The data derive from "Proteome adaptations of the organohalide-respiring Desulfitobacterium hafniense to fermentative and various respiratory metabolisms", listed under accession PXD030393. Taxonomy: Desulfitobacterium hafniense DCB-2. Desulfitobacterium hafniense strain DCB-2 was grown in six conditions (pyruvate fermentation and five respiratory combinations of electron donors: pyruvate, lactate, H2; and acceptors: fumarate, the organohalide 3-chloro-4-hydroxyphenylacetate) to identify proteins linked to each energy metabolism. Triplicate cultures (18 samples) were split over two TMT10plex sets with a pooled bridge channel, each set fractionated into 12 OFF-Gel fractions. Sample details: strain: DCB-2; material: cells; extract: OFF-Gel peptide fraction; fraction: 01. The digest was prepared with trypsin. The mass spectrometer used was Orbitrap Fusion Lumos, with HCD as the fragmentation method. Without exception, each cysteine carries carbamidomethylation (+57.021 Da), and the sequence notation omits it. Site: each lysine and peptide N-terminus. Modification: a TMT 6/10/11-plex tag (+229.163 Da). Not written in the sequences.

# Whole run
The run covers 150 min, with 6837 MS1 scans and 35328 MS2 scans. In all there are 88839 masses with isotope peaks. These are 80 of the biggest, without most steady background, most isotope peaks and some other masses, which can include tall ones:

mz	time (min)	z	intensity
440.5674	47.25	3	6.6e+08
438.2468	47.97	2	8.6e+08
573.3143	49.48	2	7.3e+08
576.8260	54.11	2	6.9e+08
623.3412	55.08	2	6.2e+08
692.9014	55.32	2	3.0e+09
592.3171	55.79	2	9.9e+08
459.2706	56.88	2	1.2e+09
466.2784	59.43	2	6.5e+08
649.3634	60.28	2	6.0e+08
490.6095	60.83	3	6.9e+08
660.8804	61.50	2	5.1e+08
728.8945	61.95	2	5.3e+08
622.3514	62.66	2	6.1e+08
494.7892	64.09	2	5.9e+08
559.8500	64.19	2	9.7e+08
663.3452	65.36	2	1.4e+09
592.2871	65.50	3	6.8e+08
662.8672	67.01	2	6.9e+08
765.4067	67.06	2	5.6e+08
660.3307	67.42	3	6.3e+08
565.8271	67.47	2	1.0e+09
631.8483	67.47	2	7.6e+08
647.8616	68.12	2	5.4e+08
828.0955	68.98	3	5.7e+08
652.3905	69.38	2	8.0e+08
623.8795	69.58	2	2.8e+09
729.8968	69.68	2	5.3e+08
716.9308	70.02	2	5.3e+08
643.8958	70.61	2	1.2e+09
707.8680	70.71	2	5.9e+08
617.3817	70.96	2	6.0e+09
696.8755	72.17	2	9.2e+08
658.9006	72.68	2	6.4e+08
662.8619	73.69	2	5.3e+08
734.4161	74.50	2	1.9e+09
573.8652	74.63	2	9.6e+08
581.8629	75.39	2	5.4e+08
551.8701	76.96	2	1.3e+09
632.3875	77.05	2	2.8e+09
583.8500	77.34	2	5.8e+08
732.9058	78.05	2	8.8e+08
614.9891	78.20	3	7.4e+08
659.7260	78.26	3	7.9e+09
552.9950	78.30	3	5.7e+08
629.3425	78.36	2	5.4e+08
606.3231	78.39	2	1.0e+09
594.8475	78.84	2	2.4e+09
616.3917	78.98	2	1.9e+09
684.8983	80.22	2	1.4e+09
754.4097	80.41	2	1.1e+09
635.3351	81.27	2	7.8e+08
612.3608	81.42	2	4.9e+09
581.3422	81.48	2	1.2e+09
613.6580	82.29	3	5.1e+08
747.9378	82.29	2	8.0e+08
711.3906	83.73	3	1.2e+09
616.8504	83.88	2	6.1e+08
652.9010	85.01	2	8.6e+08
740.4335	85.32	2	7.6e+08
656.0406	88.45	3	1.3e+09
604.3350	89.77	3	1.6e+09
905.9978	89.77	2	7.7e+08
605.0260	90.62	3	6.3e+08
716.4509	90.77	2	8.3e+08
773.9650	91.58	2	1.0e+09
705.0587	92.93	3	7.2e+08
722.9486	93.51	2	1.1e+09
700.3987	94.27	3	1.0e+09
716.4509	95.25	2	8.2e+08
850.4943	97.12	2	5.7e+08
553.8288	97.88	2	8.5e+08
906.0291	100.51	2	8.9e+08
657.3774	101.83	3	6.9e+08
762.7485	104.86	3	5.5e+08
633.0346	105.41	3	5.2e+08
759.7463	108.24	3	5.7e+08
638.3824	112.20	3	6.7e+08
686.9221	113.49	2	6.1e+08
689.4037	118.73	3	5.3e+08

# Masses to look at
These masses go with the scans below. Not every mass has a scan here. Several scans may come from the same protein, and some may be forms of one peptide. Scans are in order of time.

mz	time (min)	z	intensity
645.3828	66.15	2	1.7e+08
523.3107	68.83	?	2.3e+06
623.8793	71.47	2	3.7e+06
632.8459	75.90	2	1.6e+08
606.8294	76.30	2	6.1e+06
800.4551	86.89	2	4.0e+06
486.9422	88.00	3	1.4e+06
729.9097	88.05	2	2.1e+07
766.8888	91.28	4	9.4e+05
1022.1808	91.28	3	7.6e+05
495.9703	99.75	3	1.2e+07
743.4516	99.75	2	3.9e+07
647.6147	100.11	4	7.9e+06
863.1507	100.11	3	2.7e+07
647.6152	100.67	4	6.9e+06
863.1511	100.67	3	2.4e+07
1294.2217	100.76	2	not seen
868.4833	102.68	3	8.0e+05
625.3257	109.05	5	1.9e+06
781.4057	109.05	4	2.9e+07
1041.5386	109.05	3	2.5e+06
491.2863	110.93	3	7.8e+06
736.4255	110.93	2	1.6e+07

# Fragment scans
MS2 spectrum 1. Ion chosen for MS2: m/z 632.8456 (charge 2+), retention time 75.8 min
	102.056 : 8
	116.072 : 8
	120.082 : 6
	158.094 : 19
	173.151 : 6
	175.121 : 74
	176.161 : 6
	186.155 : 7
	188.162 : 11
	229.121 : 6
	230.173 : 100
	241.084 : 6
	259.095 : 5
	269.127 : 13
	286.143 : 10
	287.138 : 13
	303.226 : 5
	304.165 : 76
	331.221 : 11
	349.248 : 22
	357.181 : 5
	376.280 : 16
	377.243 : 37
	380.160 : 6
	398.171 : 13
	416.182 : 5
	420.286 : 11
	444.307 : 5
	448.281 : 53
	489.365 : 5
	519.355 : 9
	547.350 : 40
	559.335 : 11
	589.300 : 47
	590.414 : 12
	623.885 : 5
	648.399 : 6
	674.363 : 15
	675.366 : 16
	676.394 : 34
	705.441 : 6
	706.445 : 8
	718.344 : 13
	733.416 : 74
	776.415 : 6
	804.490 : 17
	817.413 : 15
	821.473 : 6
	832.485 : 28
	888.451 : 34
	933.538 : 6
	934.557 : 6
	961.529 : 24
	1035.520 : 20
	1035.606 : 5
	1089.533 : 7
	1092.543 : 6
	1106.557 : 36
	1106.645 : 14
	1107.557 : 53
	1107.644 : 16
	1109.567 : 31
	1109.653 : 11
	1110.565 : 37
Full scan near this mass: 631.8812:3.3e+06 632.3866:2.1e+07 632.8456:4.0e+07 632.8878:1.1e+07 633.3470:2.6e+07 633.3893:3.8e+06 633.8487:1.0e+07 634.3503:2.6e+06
Peak annotations:
tag ion 230.17
y2 304.17
b5 733.42
y1 175.12
b2 448.28
y5 589.30
b3 547.35
b1 377.24
y8 888.45
b4 676.39
b6 832.49
b7 961.53
a1 349.25
y1-NH3 158.09
a6 804.49
y7 817.41
y6 718.34
y2-NH3 287.14
a2 420.29
int VEG 286.14
a3 519.36
immonium E 102.06
a4 648.40
int VE 229.12
immonium F 120.08
a7 933.54
int EE-H2O 241.08
y3-NH3 416.18
int AVEG 357.18
int EE 259.10
Candidate: FAVEGVEER
Est. probability: 0.99

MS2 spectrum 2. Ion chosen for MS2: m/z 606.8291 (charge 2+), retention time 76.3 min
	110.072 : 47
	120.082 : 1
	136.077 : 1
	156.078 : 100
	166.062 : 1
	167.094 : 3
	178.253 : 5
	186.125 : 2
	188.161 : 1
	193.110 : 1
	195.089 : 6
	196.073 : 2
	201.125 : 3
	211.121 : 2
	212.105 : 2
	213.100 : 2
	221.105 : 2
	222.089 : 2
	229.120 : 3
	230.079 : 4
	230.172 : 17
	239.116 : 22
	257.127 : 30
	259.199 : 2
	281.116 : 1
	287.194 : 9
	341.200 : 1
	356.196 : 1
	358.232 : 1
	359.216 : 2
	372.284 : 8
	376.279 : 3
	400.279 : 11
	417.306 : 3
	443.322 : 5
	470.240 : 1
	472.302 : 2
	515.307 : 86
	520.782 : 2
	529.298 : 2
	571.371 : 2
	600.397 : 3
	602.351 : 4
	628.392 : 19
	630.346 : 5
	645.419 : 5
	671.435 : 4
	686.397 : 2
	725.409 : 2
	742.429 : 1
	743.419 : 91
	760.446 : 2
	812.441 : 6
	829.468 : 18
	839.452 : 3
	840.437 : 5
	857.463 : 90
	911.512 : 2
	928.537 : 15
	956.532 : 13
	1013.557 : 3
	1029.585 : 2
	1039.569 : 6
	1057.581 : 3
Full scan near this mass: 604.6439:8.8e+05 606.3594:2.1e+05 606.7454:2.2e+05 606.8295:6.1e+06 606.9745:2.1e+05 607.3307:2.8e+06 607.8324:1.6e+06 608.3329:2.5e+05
Peak annotations:
y1 156.08
b5 743.42
b6 857.46
b3 515.31
immonium H 110.07
y2 257.13
y2-H2O 239.12
b4 628.39
a6 829.47
tag ion 230.17
a7 928.54
b7 956.53
b2 400.28
b1 287.19
a2 372.28
b8-H2O 1039.57
b6-NH3 840.44
int DN 230.08
b8 1057.58
int VT 201.13
int LD 229.12
a4 600.40
b6-H2O 839.45
a1 259.20
a8 1029.59
b5-H2O 725.41
y3 356.20
y4 470.24
Candidate: GLDIDNVTH
Est. probability: 0.99

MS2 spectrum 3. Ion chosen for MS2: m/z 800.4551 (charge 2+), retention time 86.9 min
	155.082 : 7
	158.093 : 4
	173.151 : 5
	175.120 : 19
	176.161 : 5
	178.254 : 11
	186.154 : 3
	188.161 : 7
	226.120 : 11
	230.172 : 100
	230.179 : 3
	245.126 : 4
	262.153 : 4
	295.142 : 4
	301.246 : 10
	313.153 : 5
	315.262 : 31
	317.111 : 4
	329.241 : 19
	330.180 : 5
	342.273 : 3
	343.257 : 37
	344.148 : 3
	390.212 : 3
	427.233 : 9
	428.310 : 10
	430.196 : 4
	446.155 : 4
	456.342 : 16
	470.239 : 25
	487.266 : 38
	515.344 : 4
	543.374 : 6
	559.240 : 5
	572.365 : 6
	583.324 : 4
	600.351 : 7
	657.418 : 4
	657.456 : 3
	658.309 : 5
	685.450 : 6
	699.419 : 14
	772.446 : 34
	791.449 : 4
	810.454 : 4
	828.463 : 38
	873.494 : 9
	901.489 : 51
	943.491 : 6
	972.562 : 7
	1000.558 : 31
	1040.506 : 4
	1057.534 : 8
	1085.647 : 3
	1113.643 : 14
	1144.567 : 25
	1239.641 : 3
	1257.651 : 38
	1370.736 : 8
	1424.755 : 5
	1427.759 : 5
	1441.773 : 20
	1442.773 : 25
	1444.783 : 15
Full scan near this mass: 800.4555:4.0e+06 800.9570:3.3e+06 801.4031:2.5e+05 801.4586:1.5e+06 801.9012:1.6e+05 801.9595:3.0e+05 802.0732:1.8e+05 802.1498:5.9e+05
Peak annotations:
tag ion 230.17
b6 901.49
y5 487.27
y8 828.46
y12 1257.65
b1 343.26
b5 772.45
a1 315.26
b7 1000.56
y5-NH3 470.24
y11 1144.57
y1 175.12
b2 456.34
y7 699.42
b8 1113.64
int PGA 226.12
a6 873.49
y10 1057.53
a7 972.56
int PG 155.08
y6 600.35
b3 543.37
y9 943.49
int PGAS 313.15
y2-NH3 245.13
int LSND 430.20
y6-NH3 583.32
int SNDE 446.16
y1-NH3 158.09
prec-H2O(2+) 791.45
int SND 317.11
y8-H2O 810.45
y2 262.15
b4 657.42
y10-NH3 1040.51
y12-H2O 1239.64
y4 390.21
a8 1085.65
int DEV 344.15
Candidate: ILSNDEVIPGASR
Est. probability: 0.99

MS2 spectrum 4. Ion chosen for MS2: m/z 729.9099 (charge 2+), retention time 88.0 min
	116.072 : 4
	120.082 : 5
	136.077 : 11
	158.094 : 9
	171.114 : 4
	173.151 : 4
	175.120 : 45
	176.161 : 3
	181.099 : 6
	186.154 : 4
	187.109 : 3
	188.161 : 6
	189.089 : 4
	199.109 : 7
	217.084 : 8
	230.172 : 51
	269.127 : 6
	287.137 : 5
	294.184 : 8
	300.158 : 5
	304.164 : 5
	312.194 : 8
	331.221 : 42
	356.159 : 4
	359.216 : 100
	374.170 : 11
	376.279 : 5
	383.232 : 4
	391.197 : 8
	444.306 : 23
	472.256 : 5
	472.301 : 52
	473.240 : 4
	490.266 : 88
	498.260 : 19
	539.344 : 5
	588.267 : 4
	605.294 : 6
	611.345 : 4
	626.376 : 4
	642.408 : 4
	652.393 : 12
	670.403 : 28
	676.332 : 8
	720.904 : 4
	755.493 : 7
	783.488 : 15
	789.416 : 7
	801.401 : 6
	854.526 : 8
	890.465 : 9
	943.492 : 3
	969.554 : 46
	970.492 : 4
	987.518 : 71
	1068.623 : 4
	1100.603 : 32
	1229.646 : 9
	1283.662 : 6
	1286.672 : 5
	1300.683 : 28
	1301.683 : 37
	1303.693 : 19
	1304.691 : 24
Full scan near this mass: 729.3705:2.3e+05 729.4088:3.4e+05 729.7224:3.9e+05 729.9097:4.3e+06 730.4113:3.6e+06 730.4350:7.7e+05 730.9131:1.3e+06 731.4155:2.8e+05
Peak annotations:
b1 359.22
y4 490.27
y9 987.52
b2 472.30
tag ion 230.17
b7 969.55
y1 175.12
a1 331.22
y10 1100.60
b4 670.40
a2 444.31
int PTLAD 498.26
b5 783.49
b4-H2O 652.39
y3-NH3 374.17
y8 890.47
y1-NH3 158.09
y3 391.20
int LPT 312.19
y6 676.33
b6 854.53
int SE 217.08
int LPT-H2O 294.18
int PT 199.11
y7 789.42
a5 755.49
y5 605.29
int PT-H2O 181.10
y2-NH3 287.14
y4-H2O 472.26
int LAD 300.16
y2 304.16
b8 1068.62
prec-H2O(2+) 720.90
y4-NH3 473.24
int PTLA 383.23
y9-NH3 970.49
y5-NH3 588.27
int PT-CO 171.11
int SE-CO 189.09
a4 642.41
int VS 187.11
Candidate: ELPTLADVSER
Est. probability: 0.99

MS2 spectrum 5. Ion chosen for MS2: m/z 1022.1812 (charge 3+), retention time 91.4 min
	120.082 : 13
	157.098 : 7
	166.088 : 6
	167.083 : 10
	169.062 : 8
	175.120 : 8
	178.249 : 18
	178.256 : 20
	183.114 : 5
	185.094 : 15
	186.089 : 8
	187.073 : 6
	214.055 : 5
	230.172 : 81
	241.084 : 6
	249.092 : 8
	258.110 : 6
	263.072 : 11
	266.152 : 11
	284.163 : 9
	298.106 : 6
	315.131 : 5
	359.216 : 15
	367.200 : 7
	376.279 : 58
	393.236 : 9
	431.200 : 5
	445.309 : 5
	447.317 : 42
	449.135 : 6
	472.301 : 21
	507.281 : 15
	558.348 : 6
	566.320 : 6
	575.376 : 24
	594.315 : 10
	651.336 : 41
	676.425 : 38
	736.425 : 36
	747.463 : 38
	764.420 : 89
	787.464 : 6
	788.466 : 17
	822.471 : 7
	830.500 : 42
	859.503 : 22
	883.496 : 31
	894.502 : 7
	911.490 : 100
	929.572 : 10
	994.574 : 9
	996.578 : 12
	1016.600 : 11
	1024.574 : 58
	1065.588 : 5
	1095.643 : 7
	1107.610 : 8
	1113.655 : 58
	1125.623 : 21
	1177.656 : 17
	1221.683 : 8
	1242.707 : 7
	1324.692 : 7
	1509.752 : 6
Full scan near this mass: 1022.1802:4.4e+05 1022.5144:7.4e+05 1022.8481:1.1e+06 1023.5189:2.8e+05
Peak annotations:
b6 911.49
b5 764.42
tag ion 230.17
y9-CH4SO 1113.66
b7 1024.57
y1 376.28
y2 447.32
y6-CH4SO 830.50
b4 651.34
y5 747.46
y4 676.43
a5 736.43
a6 883.50
y3 575.38
b8 1125.62
y9 1177.66
b2 507.28
int PS 185.09
immonium F 120.08
a7 996.58
int PSV-H2O 266.15
int M(ox)D 263.07
y8-CH4SO 1016.60
int PS-H2O 167.08
y7-CH4SO 929.57
b3 594.32
b1 393.24
int PSV 284.16
int GE-H2O 169.06
int GQ 186.09
b8-H2O 1107.61
int TM(ox) 249.09
int PS-CO 157.10
y6 894.50
y10-CH4SO 1242.71
int QE 258.11
int M(ox)DGE 449.14
a3 566.32
y3-NH3 558.35
int GE 187.07
b12-CH4SO 1509.75
int PSVM(ox) 431.20
int EGQ 315.13
Candidate: YNSGLFITM(ox)DGEGQEPSVM(ox)ATQAK
Est. probability: 0.99

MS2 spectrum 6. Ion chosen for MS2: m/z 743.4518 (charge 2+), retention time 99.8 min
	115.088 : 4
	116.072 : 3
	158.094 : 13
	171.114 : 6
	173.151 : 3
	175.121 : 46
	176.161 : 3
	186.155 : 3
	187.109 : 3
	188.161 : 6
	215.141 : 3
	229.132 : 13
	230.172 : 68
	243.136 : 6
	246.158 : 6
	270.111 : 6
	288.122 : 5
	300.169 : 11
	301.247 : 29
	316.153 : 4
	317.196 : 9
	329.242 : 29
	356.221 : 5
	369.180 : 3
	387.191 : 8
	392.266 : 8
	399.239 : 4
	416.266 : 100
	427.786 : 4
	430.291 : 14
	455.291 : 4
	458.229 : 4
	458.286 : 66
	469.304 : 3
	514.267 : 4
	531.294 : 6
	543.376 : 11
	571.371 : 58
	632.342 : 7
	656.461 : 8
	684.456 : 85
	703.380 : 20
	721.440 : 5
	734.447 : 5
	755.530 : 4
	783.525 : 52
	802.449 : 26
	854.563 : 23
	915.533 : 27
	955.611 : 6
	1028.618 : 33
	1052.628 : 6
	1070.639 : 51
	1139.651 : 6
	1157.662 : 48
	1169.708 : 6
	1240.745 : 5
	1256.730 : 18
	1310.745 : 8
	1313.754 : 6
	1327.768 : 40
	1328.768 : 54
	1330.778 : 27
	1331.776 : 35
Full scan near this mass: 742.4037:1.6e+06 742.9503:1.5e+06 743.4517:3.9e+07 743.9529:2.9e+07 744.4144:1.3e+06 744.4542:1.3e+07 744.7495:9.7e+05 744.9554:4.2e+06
Peak annotations:
y4 416.27
b4 684.46
tag ion 230.17
b2 458.29
b3 571.37
b5 783.53
b8 1070.64
y11 1157.66
y1 175.12
y10 1028.62
a1 301.25
b1 329.24
y9 915.53
y8 802.45
b6 854.56
y7 703.38
a2 430.29
y2-NH3 229.13
y1-NH3 158.09
a3 543.38
y3-NH3 300.17
y3 317.20
int VATD 387.19
a4 656.46
y6 632.34
b9 1169.71
y2 246.16
y11-H2O 1139.65
y5 531.29
int ATD-H2O 270.11
b8-H2O 1052.63
b7 955.61
int VA 171.11
int EL 243.14
prec-H2O(2+) 734.45
int ELL 356.22
int ATD 288.12
b10 1240.75
y4-NH3 399.24
y5-NH3 514.27
a5 755.53
int TDV 316.15
int ELLV 455.29
int EL-CO 215.14
Candidate: VELLVATDVAAR
Est. probability: 0.99

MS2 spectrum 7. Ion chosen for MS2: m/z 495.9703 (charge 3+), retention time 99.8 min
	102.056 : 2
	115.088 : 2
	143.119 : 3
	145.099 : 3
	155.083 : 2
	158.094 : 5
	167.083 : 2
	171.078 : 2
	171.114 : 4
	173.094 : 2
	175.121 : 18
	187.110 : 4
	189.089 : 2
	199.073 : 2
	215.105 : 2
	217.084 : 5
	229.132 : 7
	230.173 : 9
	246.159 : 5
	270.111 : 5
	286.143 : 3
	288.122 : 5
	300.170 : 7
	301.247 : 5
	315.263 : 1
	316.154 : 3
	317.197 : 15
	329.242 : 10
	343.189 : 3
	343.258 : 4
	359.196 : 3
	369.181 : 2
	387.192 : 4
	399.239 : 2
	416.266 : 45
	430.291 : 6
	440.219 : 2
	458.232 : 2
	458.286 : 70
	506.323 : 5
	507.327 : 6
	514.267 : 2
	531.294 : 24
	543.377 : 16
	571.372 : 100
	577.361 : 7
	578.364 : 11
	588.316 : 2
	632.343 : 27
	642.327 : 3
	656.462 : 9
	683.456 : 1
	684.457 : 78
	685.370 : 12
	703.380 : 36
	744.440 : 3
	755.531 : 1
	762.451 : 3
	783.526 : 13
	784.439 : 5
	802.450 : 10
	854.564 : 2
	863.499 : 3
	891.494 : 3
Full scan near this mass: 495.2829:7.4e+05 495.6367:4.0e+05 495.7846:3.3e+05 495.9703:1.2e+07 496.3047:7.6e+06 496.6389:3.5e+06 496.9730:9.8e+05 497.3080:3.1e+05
Same neutral mass as scan 6, in a different charge state and at about the same time. The peaks in common include that scan's y1, y2, y3, y4, y5, y6, y7 and y8.
Peak annotations:
b3 571.37
b4 684.46
b2 458.29
y4 416.27
y7 703.38
y6 632.34
y5 531.29
y1 175.12
a3 543.38
y3 317.20
b5 783.53
y7-H2O 685.37
y8 802.45
b1 329.24
a4 656.46
tag ion 230.17
y3-NH3 300.17
y2-NH3 229.13
a2 430.29
int ATD-H2O 270.11
y1-NH3 158.09
int ATD 288.12
y2 246.16
y8-H2O 784.44
int TD 217.08
a1 301.25
int VATD 387.19
int VA 171.11
int DV-CO 187.11
int TDV 316.15
int VA-CO 143.12
int AT-CO 145.10
y7-H2O(2+) 343.19
int DVA 286.14
immonium E 102.06
int AT 173.09
int DV 215.11
b6 854.56
int AT-H2O 155.08
y4-NH3 399.24
y5-NH3 514.27
int TD-CO 189.09
int TD-H2O 199.07
a5 755.53
Candidate: VELLVATDVAAR
Est. probability: 0.99

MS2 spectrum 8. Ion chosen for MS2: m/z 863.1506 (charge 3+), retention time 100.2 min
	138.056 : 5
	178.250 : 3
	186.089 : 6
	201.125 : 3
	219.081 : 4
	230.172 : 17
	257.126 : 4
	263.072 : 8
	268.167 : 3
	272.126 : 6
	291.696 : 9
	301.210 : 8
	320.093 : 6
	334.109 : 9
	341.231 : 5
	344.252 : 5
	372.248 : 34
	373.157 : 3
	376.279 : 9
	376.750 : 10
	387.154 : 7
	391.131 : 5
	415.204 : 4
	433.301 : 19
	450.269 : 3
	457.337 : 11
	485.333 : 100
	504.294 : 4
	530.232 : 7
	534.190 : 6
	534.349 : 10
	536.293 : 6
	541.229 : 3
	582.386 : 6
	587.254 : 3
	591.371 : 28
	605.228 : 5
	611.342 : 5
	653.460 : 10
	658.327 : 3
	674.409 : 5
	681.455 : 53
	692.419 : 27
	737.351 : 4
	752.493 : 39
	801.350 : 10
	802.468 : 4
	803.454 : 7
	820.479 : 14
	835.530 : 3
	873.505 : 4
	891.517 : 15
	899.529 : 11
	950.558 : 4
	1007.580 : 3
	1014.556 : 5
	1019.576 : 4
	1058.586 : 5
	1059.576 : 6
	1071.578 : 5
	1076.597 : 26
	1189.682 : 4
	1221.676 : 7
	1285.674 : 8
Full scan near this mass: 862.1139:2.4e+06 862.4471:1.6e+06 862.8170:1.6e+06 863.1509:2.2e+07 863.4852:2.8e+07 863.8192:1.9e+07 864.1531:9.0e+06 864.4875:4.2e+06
Peak annotations:
b3 485.33
b5 681.46
b6 752.49
b2 372.25
y4 591.37
y5 692.42
y9 1076.60
y2 433.30
tag ion 230.17
y7 891.52
y6 820.48
b7 899.53
a3 457.34
y3 534.35
a5 653.46
int AM(ox)D 334.11
y1 376.28
b11 1285.67
b1 301.21
int M(ox)D 263.07
int DGVD 387.15
y6-NH3 803.45
int PVAM(ox)D 530.23
b11-CH4SO 1221.68
int DGV 272.13
int M(ox)DG 320.09
int GQ 186.09
b4 582.39
y9-NH3 1059.58
y5-H2O 674.41
b9 1071.58
y9-H2O 1058.59
a2 344.25
b8 1014.56
int AM(ox)DG 391.13
y10 1189.68
int GQA 257.13
y6-H2O 802.47
y8 1019.58
b8-CH4SO 950.56
int AM(ox) 219.08
y7-H2O 873.51
int PVAM(ox) 415.20
b7-CH4SO 835.53
int PVA 268.17
b9-CH4SO 1007.58
int PVAM(ox)DG 587.25
Candidate: AAIPVAM(ox)DGVDLIGQAQTGTGK
Est. probability: 0.99

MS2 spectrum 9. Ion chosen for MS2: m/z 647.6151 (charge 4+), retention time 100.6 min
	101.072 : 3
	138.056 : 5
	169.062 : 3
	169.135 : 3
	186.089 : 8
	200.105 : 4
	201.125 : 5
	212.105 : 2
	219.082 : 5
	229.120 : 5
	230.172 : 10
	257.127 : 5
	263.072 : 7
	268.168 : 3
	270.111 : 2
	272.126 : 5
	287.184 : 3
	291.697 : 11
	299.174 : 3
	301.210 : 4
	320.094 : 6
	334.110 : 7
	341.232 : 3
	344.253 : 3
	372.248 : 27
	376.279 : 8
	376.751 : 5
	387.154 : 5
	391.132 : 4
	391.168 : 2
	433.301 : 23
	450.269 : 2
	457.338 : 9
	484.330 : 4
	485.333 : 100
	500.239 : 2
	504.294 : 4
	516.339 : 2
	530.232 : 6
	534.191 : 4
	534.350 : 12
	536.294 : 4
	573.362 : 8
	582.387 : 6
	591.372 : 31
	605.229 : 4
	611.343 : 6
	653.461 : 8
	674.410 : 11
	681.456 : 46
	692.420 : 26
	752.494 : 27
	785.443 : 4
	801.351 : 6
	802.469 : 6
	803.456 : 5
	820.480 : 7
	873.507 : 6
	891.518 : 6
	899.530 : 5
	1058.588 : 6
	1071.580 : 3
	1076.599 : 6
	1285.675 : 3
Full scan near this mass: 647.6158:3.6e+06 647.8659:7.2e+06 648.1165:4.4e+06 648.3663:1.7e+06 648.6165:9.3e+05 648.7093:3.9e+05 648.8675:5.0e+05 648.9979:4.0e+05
Same neutral mass as scan 8, in a different charge state and at about the same time. Recurring here: that scan's y1, y2, y3, y4, y5, y6, y7 and y9.
Peak annotations:
b3 485.33
b5 681.46
y4 591.37
b6 752.49
b2 372.25
y5 692.42
y2 433.30
y3 534.35
y5-H2O 674.41
tag ion 230.17
a3 457.34
y4-H2O 573.36
y1 376.28
int GQ 186.09
a5 653.46
int AM(ox)D 334.11
int M(ox)D 263.07
y6 820.48
y7 891.52
y7-H2O 873.51
b4 582.39
int PVAM(ox)D 530.23
y6-H2O 802.47
y9 1076.60
int M(ox)DG 320.09
y9-H2O 1058.59
int DGV 272.13
y6-NH3 803.46
int AM(ox) 219.08
int DL-CO 201.13
b7 899.53
int DGVD 387.15
int DL 229.12
int GQA 257.13
b1 301.21
int QA 200.11
int AM(ox)DG 391.13
y4-H2O(2+) 287.18
immonium Q 101.07
int IGQ 299.17
a2 344.25
b11 1285.68
int PVA 268.17
b9 1071.58
y3-H2O 516.34
Candidate: AAIPVAM(ox)DGVDLIGQAQTGTGK
Est. probability: 0.99

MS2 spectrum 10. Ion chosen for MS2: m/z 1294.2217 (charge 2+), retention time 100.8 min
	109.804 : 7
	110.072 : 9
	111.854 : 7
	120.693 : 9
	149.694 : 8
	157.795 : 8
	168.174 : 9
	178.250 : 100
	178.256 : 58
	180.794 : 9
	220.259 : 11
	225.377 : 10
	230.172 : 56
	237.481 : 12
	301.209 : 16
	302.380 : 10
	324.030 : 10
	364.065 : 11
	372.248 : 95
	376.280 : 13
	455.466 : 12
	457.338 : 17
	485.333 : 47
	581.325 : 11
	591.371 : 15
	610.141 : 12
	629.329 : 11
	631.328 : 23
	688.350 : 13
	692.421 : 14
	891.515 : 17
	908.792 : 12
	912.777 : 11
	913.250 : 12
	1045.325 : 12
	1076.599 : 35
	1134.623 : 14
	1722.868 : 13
Same neutral mass as scan 8, at another charge. Shared peaks include scan 8's b1, b2, b3, y1, y4, y5, y7 and y9.
Peak annotations:
b2 372.25
tag ion 230.17
b3 485.33
y9 1076.60
y7 891.52
a3 457.34
b1 301.21
y4 591.37
y5 692.42
y1 376.28
Candidate: AAIPVAM(ox)DGVDLIGQAQTGTGK
Est. probability: 0.90

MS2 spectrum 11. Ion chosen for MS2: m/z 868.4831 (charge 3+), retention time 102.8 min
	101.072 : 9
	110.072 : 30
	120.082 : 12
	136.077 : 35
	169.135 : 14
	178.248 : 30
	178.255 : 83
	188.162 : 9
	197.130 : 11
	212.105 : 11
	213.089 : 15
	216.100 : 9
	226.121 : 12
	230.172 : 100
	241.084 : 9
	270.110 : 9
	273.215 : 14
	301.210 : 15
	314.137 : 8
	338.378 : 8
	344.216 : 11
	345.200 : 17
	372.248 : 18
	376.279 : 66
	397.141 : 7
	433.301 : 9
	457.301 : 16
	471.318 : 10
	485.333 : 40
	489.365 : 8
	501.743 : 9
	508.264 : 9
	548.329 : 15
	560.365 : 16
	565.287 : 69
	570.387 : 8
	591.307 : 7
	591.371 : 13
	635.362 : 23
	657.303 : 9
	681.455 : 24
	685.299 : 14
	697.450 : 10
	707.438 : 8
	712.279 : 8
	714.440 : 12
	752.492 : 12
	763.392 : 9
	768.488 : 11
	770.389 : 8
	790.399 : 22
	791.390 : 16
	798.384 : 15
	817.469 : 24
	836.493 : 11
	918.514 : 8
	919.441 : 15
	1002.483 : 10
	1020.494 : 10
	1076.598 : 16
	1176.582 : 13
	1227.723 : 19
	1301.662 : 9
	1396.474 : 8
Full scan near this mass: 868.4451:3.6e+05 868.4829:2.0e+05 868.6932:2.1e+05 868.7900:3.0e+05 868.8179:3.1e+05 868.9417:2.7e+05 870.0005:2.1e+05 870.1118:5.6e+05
Peak annotations:
tag ion 230.17
y1 376.28
b3 485.33
b2 372.25
y9 1076.60
b1 301.21
a1 273.22
y4 591.37
b6 768.49
b5 697.45
y2 433.30
b11 1301.66
immonium Q 101.07
Candidate: AAIP(ox)VAM(ox)DGVDLIGQAQTGTGK
Est. probability: 0.30

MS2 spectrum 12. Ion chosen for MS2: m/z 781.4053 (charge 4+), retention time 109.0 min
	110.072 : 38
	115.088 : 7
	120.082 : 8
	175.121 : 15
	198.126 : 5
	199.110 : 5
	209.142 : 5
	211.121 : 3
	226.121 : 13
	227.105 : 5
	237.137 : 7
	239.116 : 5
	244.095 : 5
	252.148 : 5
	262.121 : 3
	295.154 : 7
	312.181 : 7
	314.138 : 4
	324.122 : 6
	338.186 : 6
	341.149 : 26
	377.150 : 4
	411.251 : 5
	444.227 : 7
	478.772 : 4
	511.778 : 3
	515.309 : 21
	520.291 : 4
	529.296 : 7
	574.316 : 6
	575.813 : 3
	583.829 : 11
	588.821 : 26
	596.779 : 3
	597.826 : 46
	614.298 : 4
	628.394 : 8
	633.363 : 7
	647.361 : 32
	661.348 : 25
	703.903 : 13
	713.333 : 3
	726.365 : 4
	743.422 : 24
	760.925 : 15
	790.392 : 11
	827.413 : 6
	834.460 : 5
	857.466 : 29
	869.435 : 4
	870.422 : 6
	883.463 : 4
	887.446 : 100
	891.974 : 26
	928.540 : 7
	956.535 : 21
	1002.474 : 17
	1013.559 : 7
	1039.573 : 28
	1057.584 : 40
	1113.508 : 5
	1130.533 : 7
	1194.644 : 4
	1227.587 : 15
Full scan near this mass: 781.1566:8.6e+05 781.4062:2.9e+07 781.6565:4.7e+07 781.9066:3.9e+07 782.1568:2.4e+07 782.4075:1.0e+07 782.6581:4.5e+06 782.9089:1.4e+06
Against scan 2, the neutral mass is about 1909.95 Da heavier. Recurring here: scan 2's b3, b4, b5, b6, b7 and b8.
Peak annotations:
y7 887.45
b9(2+) 597.83
b8 1057.58
immonium H 110.07
b10(2+) 647.36
b6 857.47
b8-H2O 1039.57
int PQD 341.15
b9-H2O(2+) 588.82
b14(2+) 891.97
y5 661.35
b5 743.42
b3 515.31
b7 956.54
y8 1002.47
y1 175.12
b12(2+) 760.93
y10 1227.59
b11(2+) 703.90
int PQ 226.12
y6 790.39
immonium F 120.08
b4 628.39
int HV 237.14
y2 312.18
y9 1130.53
y7(2+) 444.23
y2-NH3 295.15
a7 928.54
int VTH 338.19
y4 574.32
y7-NH3 870.42
int PQ-CO 198.13
int PE-CO 199.11
int PE 227.11
b13(2+) 834.46
y9-NH3 1113.51
y3 411.25
int QD 244.10
int HV-CO 209.14
int TH 239.12
b14-NH3(2+) 883.46
y7-H2O 869.44
b9 1194.64
y10(2+) 614.30
int PES 314.14
int NFD 377.15
int TH-CO 211.12
int NF 262.12
int PESYVH 713.33
Candidate: GLDIDNVTHVINFDIPQDPESYVHR
Est. probability: 0.99

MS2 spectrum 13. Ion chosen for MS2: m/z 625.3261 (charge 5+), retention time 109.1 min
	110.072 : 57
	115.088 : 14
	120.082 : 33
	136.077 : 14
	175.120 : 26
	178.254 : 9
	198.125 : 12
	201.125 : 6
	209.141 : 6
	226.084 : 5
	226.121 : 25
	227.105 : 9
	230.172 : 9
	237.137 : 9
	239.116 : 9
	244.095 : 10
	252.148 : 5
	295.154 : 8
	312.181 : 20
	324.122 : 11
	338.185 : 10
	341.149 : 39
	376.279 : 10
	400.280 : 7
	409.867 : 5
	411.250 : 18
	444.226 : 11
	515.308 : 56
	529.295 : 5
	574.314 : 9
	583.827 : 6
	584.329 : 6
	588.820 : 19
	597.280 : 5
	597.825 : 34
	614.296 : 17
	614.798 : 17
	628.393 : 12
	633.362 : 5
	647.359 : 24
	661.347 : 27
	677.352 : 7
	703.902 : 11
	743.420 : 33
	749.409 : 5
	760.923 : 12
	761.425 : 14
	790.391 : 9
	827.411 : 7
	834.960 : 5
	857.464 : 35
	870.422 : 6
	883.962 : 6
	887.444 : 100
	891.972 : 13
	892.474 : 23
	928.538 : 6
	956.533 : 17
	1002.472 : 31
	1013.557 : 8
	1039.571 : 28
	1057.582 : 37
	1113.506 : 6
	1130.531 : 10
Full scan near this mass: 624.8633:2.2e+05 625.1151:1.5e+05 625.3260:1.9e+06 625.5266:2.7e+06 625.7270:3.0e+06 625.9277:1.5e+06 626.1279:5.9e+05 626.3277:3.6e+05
Same neutral mass as scan 12, in a different charge state and at about the same time. Shared peaks include scan 12's y4, y5, y6, y7, y7(2+), y8, y9 and y10(2+).
Peak annotations:
y7 887.44
immonium H 110.07
b3 515.31
int PQD 341.15
b8 1057.58
b6 857.46
b9(2+) 597.83
immonium F 120.08
b5 743.42
y8 1002.47
b8-H2O 1039.57
y5 661.35
y1 175.12
int PQ 226.12
b10(2+) 647.36
b14(2+) iso1 892.47
y2 312.18
b9-H2O(2+) 588.82
y3 411.25
b7 956.53
y10(2+) iso1 614.80
y10(2+) 614.30
b12(2+) iso1 761.43
immonium Y 136.08
b14(2+) 891.97
int PQ-CO 198.13
b4 628.39
b12(2+) 760.92
b11(2+) 703.90
y7(2+) 444.23
int QD 244.10
int VTH 338.19
y9 1130.53
tag ion 230.17
int HV 237.14
int PE 227.11
y4 574.31
int TH 239.12
y6 790.39
y2-NH3 295.15
b2 400.28
int HV-CO 209.14
int VT 201.13
a7 928.54
y9-NH3 1113.51
y7-NH3 870.42
y10(3+) 409.87
Candidate: GLDIDNVTHVINFDIPQDPESYVHR
Est. probability: 0.99

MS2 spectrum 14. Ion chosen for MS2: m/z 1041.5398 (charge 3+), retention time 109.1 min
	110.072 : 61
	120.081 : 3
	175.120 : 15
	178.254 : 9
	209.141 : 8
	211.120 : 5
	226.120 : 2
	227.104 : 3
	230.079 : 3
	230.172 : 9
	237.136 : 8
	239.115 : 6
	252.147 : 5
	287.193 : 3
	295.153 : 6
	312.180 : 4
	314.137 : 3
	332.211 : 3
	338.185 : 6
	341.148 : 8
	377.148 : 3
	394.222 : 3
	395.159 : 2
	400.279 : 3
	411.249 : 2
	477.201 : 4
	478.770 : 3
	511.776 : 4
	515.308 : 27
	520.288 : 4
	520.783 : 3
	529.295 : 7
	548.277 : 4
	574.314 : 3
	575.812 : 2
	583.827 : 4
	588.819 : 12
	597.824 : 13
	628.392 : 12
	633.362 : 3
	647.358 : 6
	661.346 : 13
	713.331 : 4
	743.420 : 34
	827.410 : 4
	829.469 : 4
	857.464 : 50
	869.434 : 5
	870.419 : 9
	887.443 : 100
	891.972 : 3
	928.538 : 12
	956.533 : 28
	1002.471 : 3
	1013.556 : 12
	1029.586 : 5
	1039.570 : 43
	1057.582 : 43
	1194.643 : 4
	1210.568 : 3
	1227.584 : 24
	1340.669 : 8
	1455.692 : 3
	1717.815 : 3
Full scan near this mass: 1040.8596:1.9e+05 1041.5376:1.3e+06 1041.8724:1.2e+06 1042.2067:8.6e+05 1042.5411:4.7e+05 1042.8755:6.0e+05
Same neutral mass as scan 13, in a different charge state and at about the same time. Recurring here: scan 13's b14(2+), y1, y2, y3, y4, y5, y7 and y8.
Peak annotations:
y7 887.44
immonium H 110.07
b6 857.46
b8 1057.58
b8-H2O 1039.57
b5 743.42
b7 956.53
b3 515.31
y10 1227.58
y1 175.12
y5 661.35
b9(2+) 597.82
b9-H2O(2+) 588.82
b4 628.39
a7 928.54
tag ion 230.17
y7-NH3 870.42
int PQD 341.15
y11 1340.67
int HV 237.14
int HV-CO 209.14
b10(2+) 647.36
y2-NH3 295.15
int TH 239.12
int VTH 338.19
int TH-CO 211.12
y7-H2O 869.43
a8 1029.59
y2 312.18
a6 829.47
int PESY 477.20
int PESYVH 713.33
b9 1194.64
b2 400.28
y8 1002.47
b1 287.19
y10-NH3 1210.57
y12 1455.69
y4 574.31
int NFD 377.15
immonium F 120.08
b14(2+) 891.97
y3-NH3 394.22
int PES 314.14
int PE 227.10
int DN 230.08
int PQ 226.12
y3 411.25
Candidate: GLDIDNVTHVINFDIPQDPESYVHR
Est. probability: 0.99

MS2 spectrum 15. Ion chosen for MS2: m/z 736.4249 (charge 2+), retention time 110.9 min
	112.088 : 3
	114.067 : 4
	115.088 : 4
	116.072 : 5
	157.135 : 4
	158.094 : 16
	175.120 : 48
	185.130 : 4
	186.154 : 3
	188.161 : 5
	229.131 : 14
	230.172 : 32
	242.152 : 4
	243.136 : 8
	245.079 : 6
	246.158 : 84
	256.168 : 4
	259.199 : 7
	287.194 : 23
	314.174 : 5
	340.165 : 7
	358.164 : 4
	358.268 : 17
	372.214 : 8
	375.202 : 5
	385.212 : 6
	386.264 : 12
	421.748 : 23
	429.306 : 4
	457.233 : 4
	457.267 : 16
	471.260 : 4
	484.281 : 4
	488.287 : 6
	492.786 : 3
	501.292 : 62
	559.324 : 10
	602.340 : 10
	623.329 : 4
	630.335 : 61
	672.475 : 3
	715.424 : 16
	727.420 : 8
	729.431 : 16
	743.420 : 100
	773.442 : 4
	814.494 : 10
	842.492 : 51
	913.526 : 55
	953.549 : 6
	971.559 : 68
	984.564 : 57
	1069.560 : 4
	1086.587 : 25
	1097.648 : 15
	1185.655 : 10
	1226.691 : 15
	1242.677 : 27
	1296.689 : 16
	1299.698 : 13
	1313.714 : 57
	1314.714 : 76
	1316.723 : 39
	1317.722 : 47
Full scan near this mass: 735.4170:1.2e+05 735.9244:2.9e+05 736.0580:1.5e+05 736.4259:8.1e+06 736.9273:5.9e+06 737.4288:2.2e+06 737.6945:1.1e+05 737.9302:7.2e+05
Peak annotations:
b5 743.42
y2 246.16
y9 971.56
b3 501.29
b4 630.34
b8 984.56
b7 913.53
b6 842.49
y1 175.12
tag ion 230.17
y10 1086.59
b1 287.19
a2 358.27
a5 715.42
y1-NH3 158.09
y7 729.43
b10 1226.69
b9 1097.65
y2-NH3 229.13
b2 386.26
y5 559.32
a4 602.34
y11 1185.66
a6 814.49
prec-H2O(2+) 727.42
int EL 243.14
a1 259.20
y4 488.29
y9-H2O 953.55
int DE 245.08
int AALE 385.21
int ALE 314.17
y3 375.20
int DEL 358.16
y10-NH3 1069.56
int AL 185.13
int VDEL 457.23
int AAL 256.17
int AL-CO 157.14
int VAA 242.15
y4-NH3 471.26
immonium R-NH3 112.09
Candidate: GVDELVAALEAR
Est. probability: 0.99

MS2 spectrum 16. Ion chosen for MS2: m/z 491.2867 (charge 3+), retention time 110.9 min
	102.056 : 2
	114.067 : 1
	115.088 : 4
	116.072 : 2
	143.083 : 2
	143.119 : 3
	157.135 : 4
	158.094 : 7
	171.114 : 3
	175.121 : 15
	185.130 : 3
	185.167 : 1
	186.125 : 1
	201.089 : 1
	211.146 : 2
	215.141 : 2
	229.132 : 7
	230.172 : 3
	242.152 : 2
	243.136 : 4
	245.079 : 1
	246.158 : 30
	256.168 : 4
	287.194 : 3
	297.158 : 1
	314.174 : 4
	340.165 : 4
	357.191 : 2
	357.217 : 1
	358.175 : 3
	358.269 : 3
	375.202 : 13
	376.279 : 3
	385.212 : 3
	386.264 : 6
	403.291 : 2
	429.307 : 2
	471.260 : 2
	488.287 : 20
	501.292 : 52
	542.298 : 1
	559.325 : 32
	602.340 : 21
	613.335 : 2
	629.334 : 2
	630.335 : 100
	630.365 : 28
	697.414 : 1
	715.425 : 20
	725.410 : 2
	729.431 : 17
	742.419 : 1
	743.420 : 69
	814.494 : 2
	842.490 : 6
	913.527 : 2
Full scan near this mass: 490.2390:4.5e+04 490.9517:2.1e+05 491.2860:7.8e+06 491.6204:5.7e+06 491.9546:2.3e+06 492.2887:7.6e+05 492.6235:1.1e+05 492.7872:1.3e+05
Same neutral mass as scan 15, in a different charge state and at about the same time. The peaks in common include that scan's b6, b7, y1, y2, y3, y4, y5 and y7.
Peak annotations:
b4 630.34
b5 743.42
b3 501.29
y5 559.33
y2 246.16
y6 630.37
a4 602.34
a5 715.43
y4 488.29
y7 729.43
y1 175.12
y3 375.20
y2-NH3 229.13
y1-NH3 158.09
b6 842.49
b2 386.26
int AL-CO 157.14
int EL 243.14
int AAL 256.17
int ALE 314.17
int AA-CO 115.09
int AL 185.13
int VA 171.11
a2 358.27
tag ion 230.17
int AALE 385.21
y3-NH3 358.18
b1 287.19
int VA-CO 143.12
y4-NH3 471.26
int VAA 242.15
immonium E 102.06
int AA 143.08
int EL-CO 215.14
b7 913.53
y3-H2O 357.19
b5-H2O 725.41
a6 814.49
y6-NH3 613.34
int DE 245.08
int EA 201.09
y5-NH3 542.30
Candidate: GVDELVAALEAR
Est. probability: 0.99

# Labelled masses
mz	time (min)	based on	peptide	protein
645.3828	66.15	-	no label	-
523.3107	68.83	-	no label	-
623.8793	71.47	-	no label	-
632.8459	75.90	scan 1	FAVEGVEER	ATP-dependent RNA helicase CshA (B8G080)
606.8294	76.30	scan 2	GLDIDNVTH	ATP-dependent RNA helicase CshA (B8G080)
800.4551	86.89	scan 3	ILSNDEVIPGASR	Flagellar hook-length control protein (B8FTP3)
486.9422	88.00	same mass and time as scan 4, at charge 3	ELPTLADVSER	ATP-dependent RNA helicase CshA (B8G080)
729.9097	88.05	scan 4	ELPTLADVSER	ATP-dependent RNA helicase CshA (B8G080)
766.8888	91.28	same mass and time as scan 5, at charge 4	YNSGLFITM(ox)DGEGQEPSVM(ox)ATQAK	Flagellar hook-length control protein (B8FTP3)
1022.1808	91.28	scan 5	YNSGLFITM(ox)DGEGQEPSVM(ox)ATQAK	Flagellar hook-length control protein (B8FTP3)
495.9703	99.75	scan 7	VELLVATDVAAR	ATP-dependent RNA helicase CshA (B8G080)
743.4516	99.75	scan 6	VELLVATDVAAR	ATP-dependent RNA helicase CshA (B8G080)
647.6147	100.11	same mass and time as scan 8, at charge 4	AAIPVAM(ox)DGVDLIGQAQTGTGK	ATP-dependent RNA helicase CshA (B8G080)
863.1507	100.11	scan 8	AAIPVAM(ox)DGVDLIGQAQTGTGK	ATP-dependent RNA helicase CshA (B8G080)
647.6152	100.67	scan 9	AAIPVAM(ox)DGVDLIGQAQTGTGK	ATP-dependent RNA helicase CshA (B8G080)
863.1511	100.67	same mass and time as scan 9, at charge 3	AAIPVAM(ox)DGVDLIGQAQTGTGK	ATP-dependent RNA helicase CshA (B8G080)
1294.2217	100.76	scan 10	AAIPVAM(ox)DGVDLIGQAQTGTGK	ATP-dependent RNA helicase CshA (B8G080)
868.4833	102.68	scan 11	AAIP(ox)VAM(ox)DGVDLIGQAQTGTGK (only a guess)	ATP-dependent RNA helicase CshA (B8G080), if the peptide is right
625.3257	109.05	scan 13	GLDIDNVTHVINFDIPQDPESYVHR	ATP-dependent RNA helicase CshA (B8G080)
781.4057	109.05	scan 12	GLDIDNVTHVINFDIPQDPESYVHR	ATP-dependent RNA helicase CshA (B8G080)
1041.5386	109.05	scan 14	GLDIDNVTHVINFDIPQDPESYVHR	ATP-dependent RNA helicase CshA (B8G080)
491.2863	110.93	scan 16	GVDELVAALEAR	ATP-dependent RNA helicase CshA (B8G080)
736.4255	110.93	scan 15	GVDELVAALEAR	ATP-dependent RNA helicase CshA (B8G080)

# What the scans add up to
- Scans 1, 2, 4, 6, 7, 8, 9, 10, 12, 13, 14, 15 and 16: 7 peptides of ATP-dependent RNA helicase CshA (Dhaf_3118, B8G080). These scans cover residues 36-57, 258-269, 297-333, 373-383 and 427-435 of its 530 residues. Scan 11 may belong here too.
- Scans 3 and 5: 2 peptides of Flagellar hook-length control protein (Dhaf_4126, B8FTP3). These scans cover residues 203-226 and 524-536 of its 541 residues.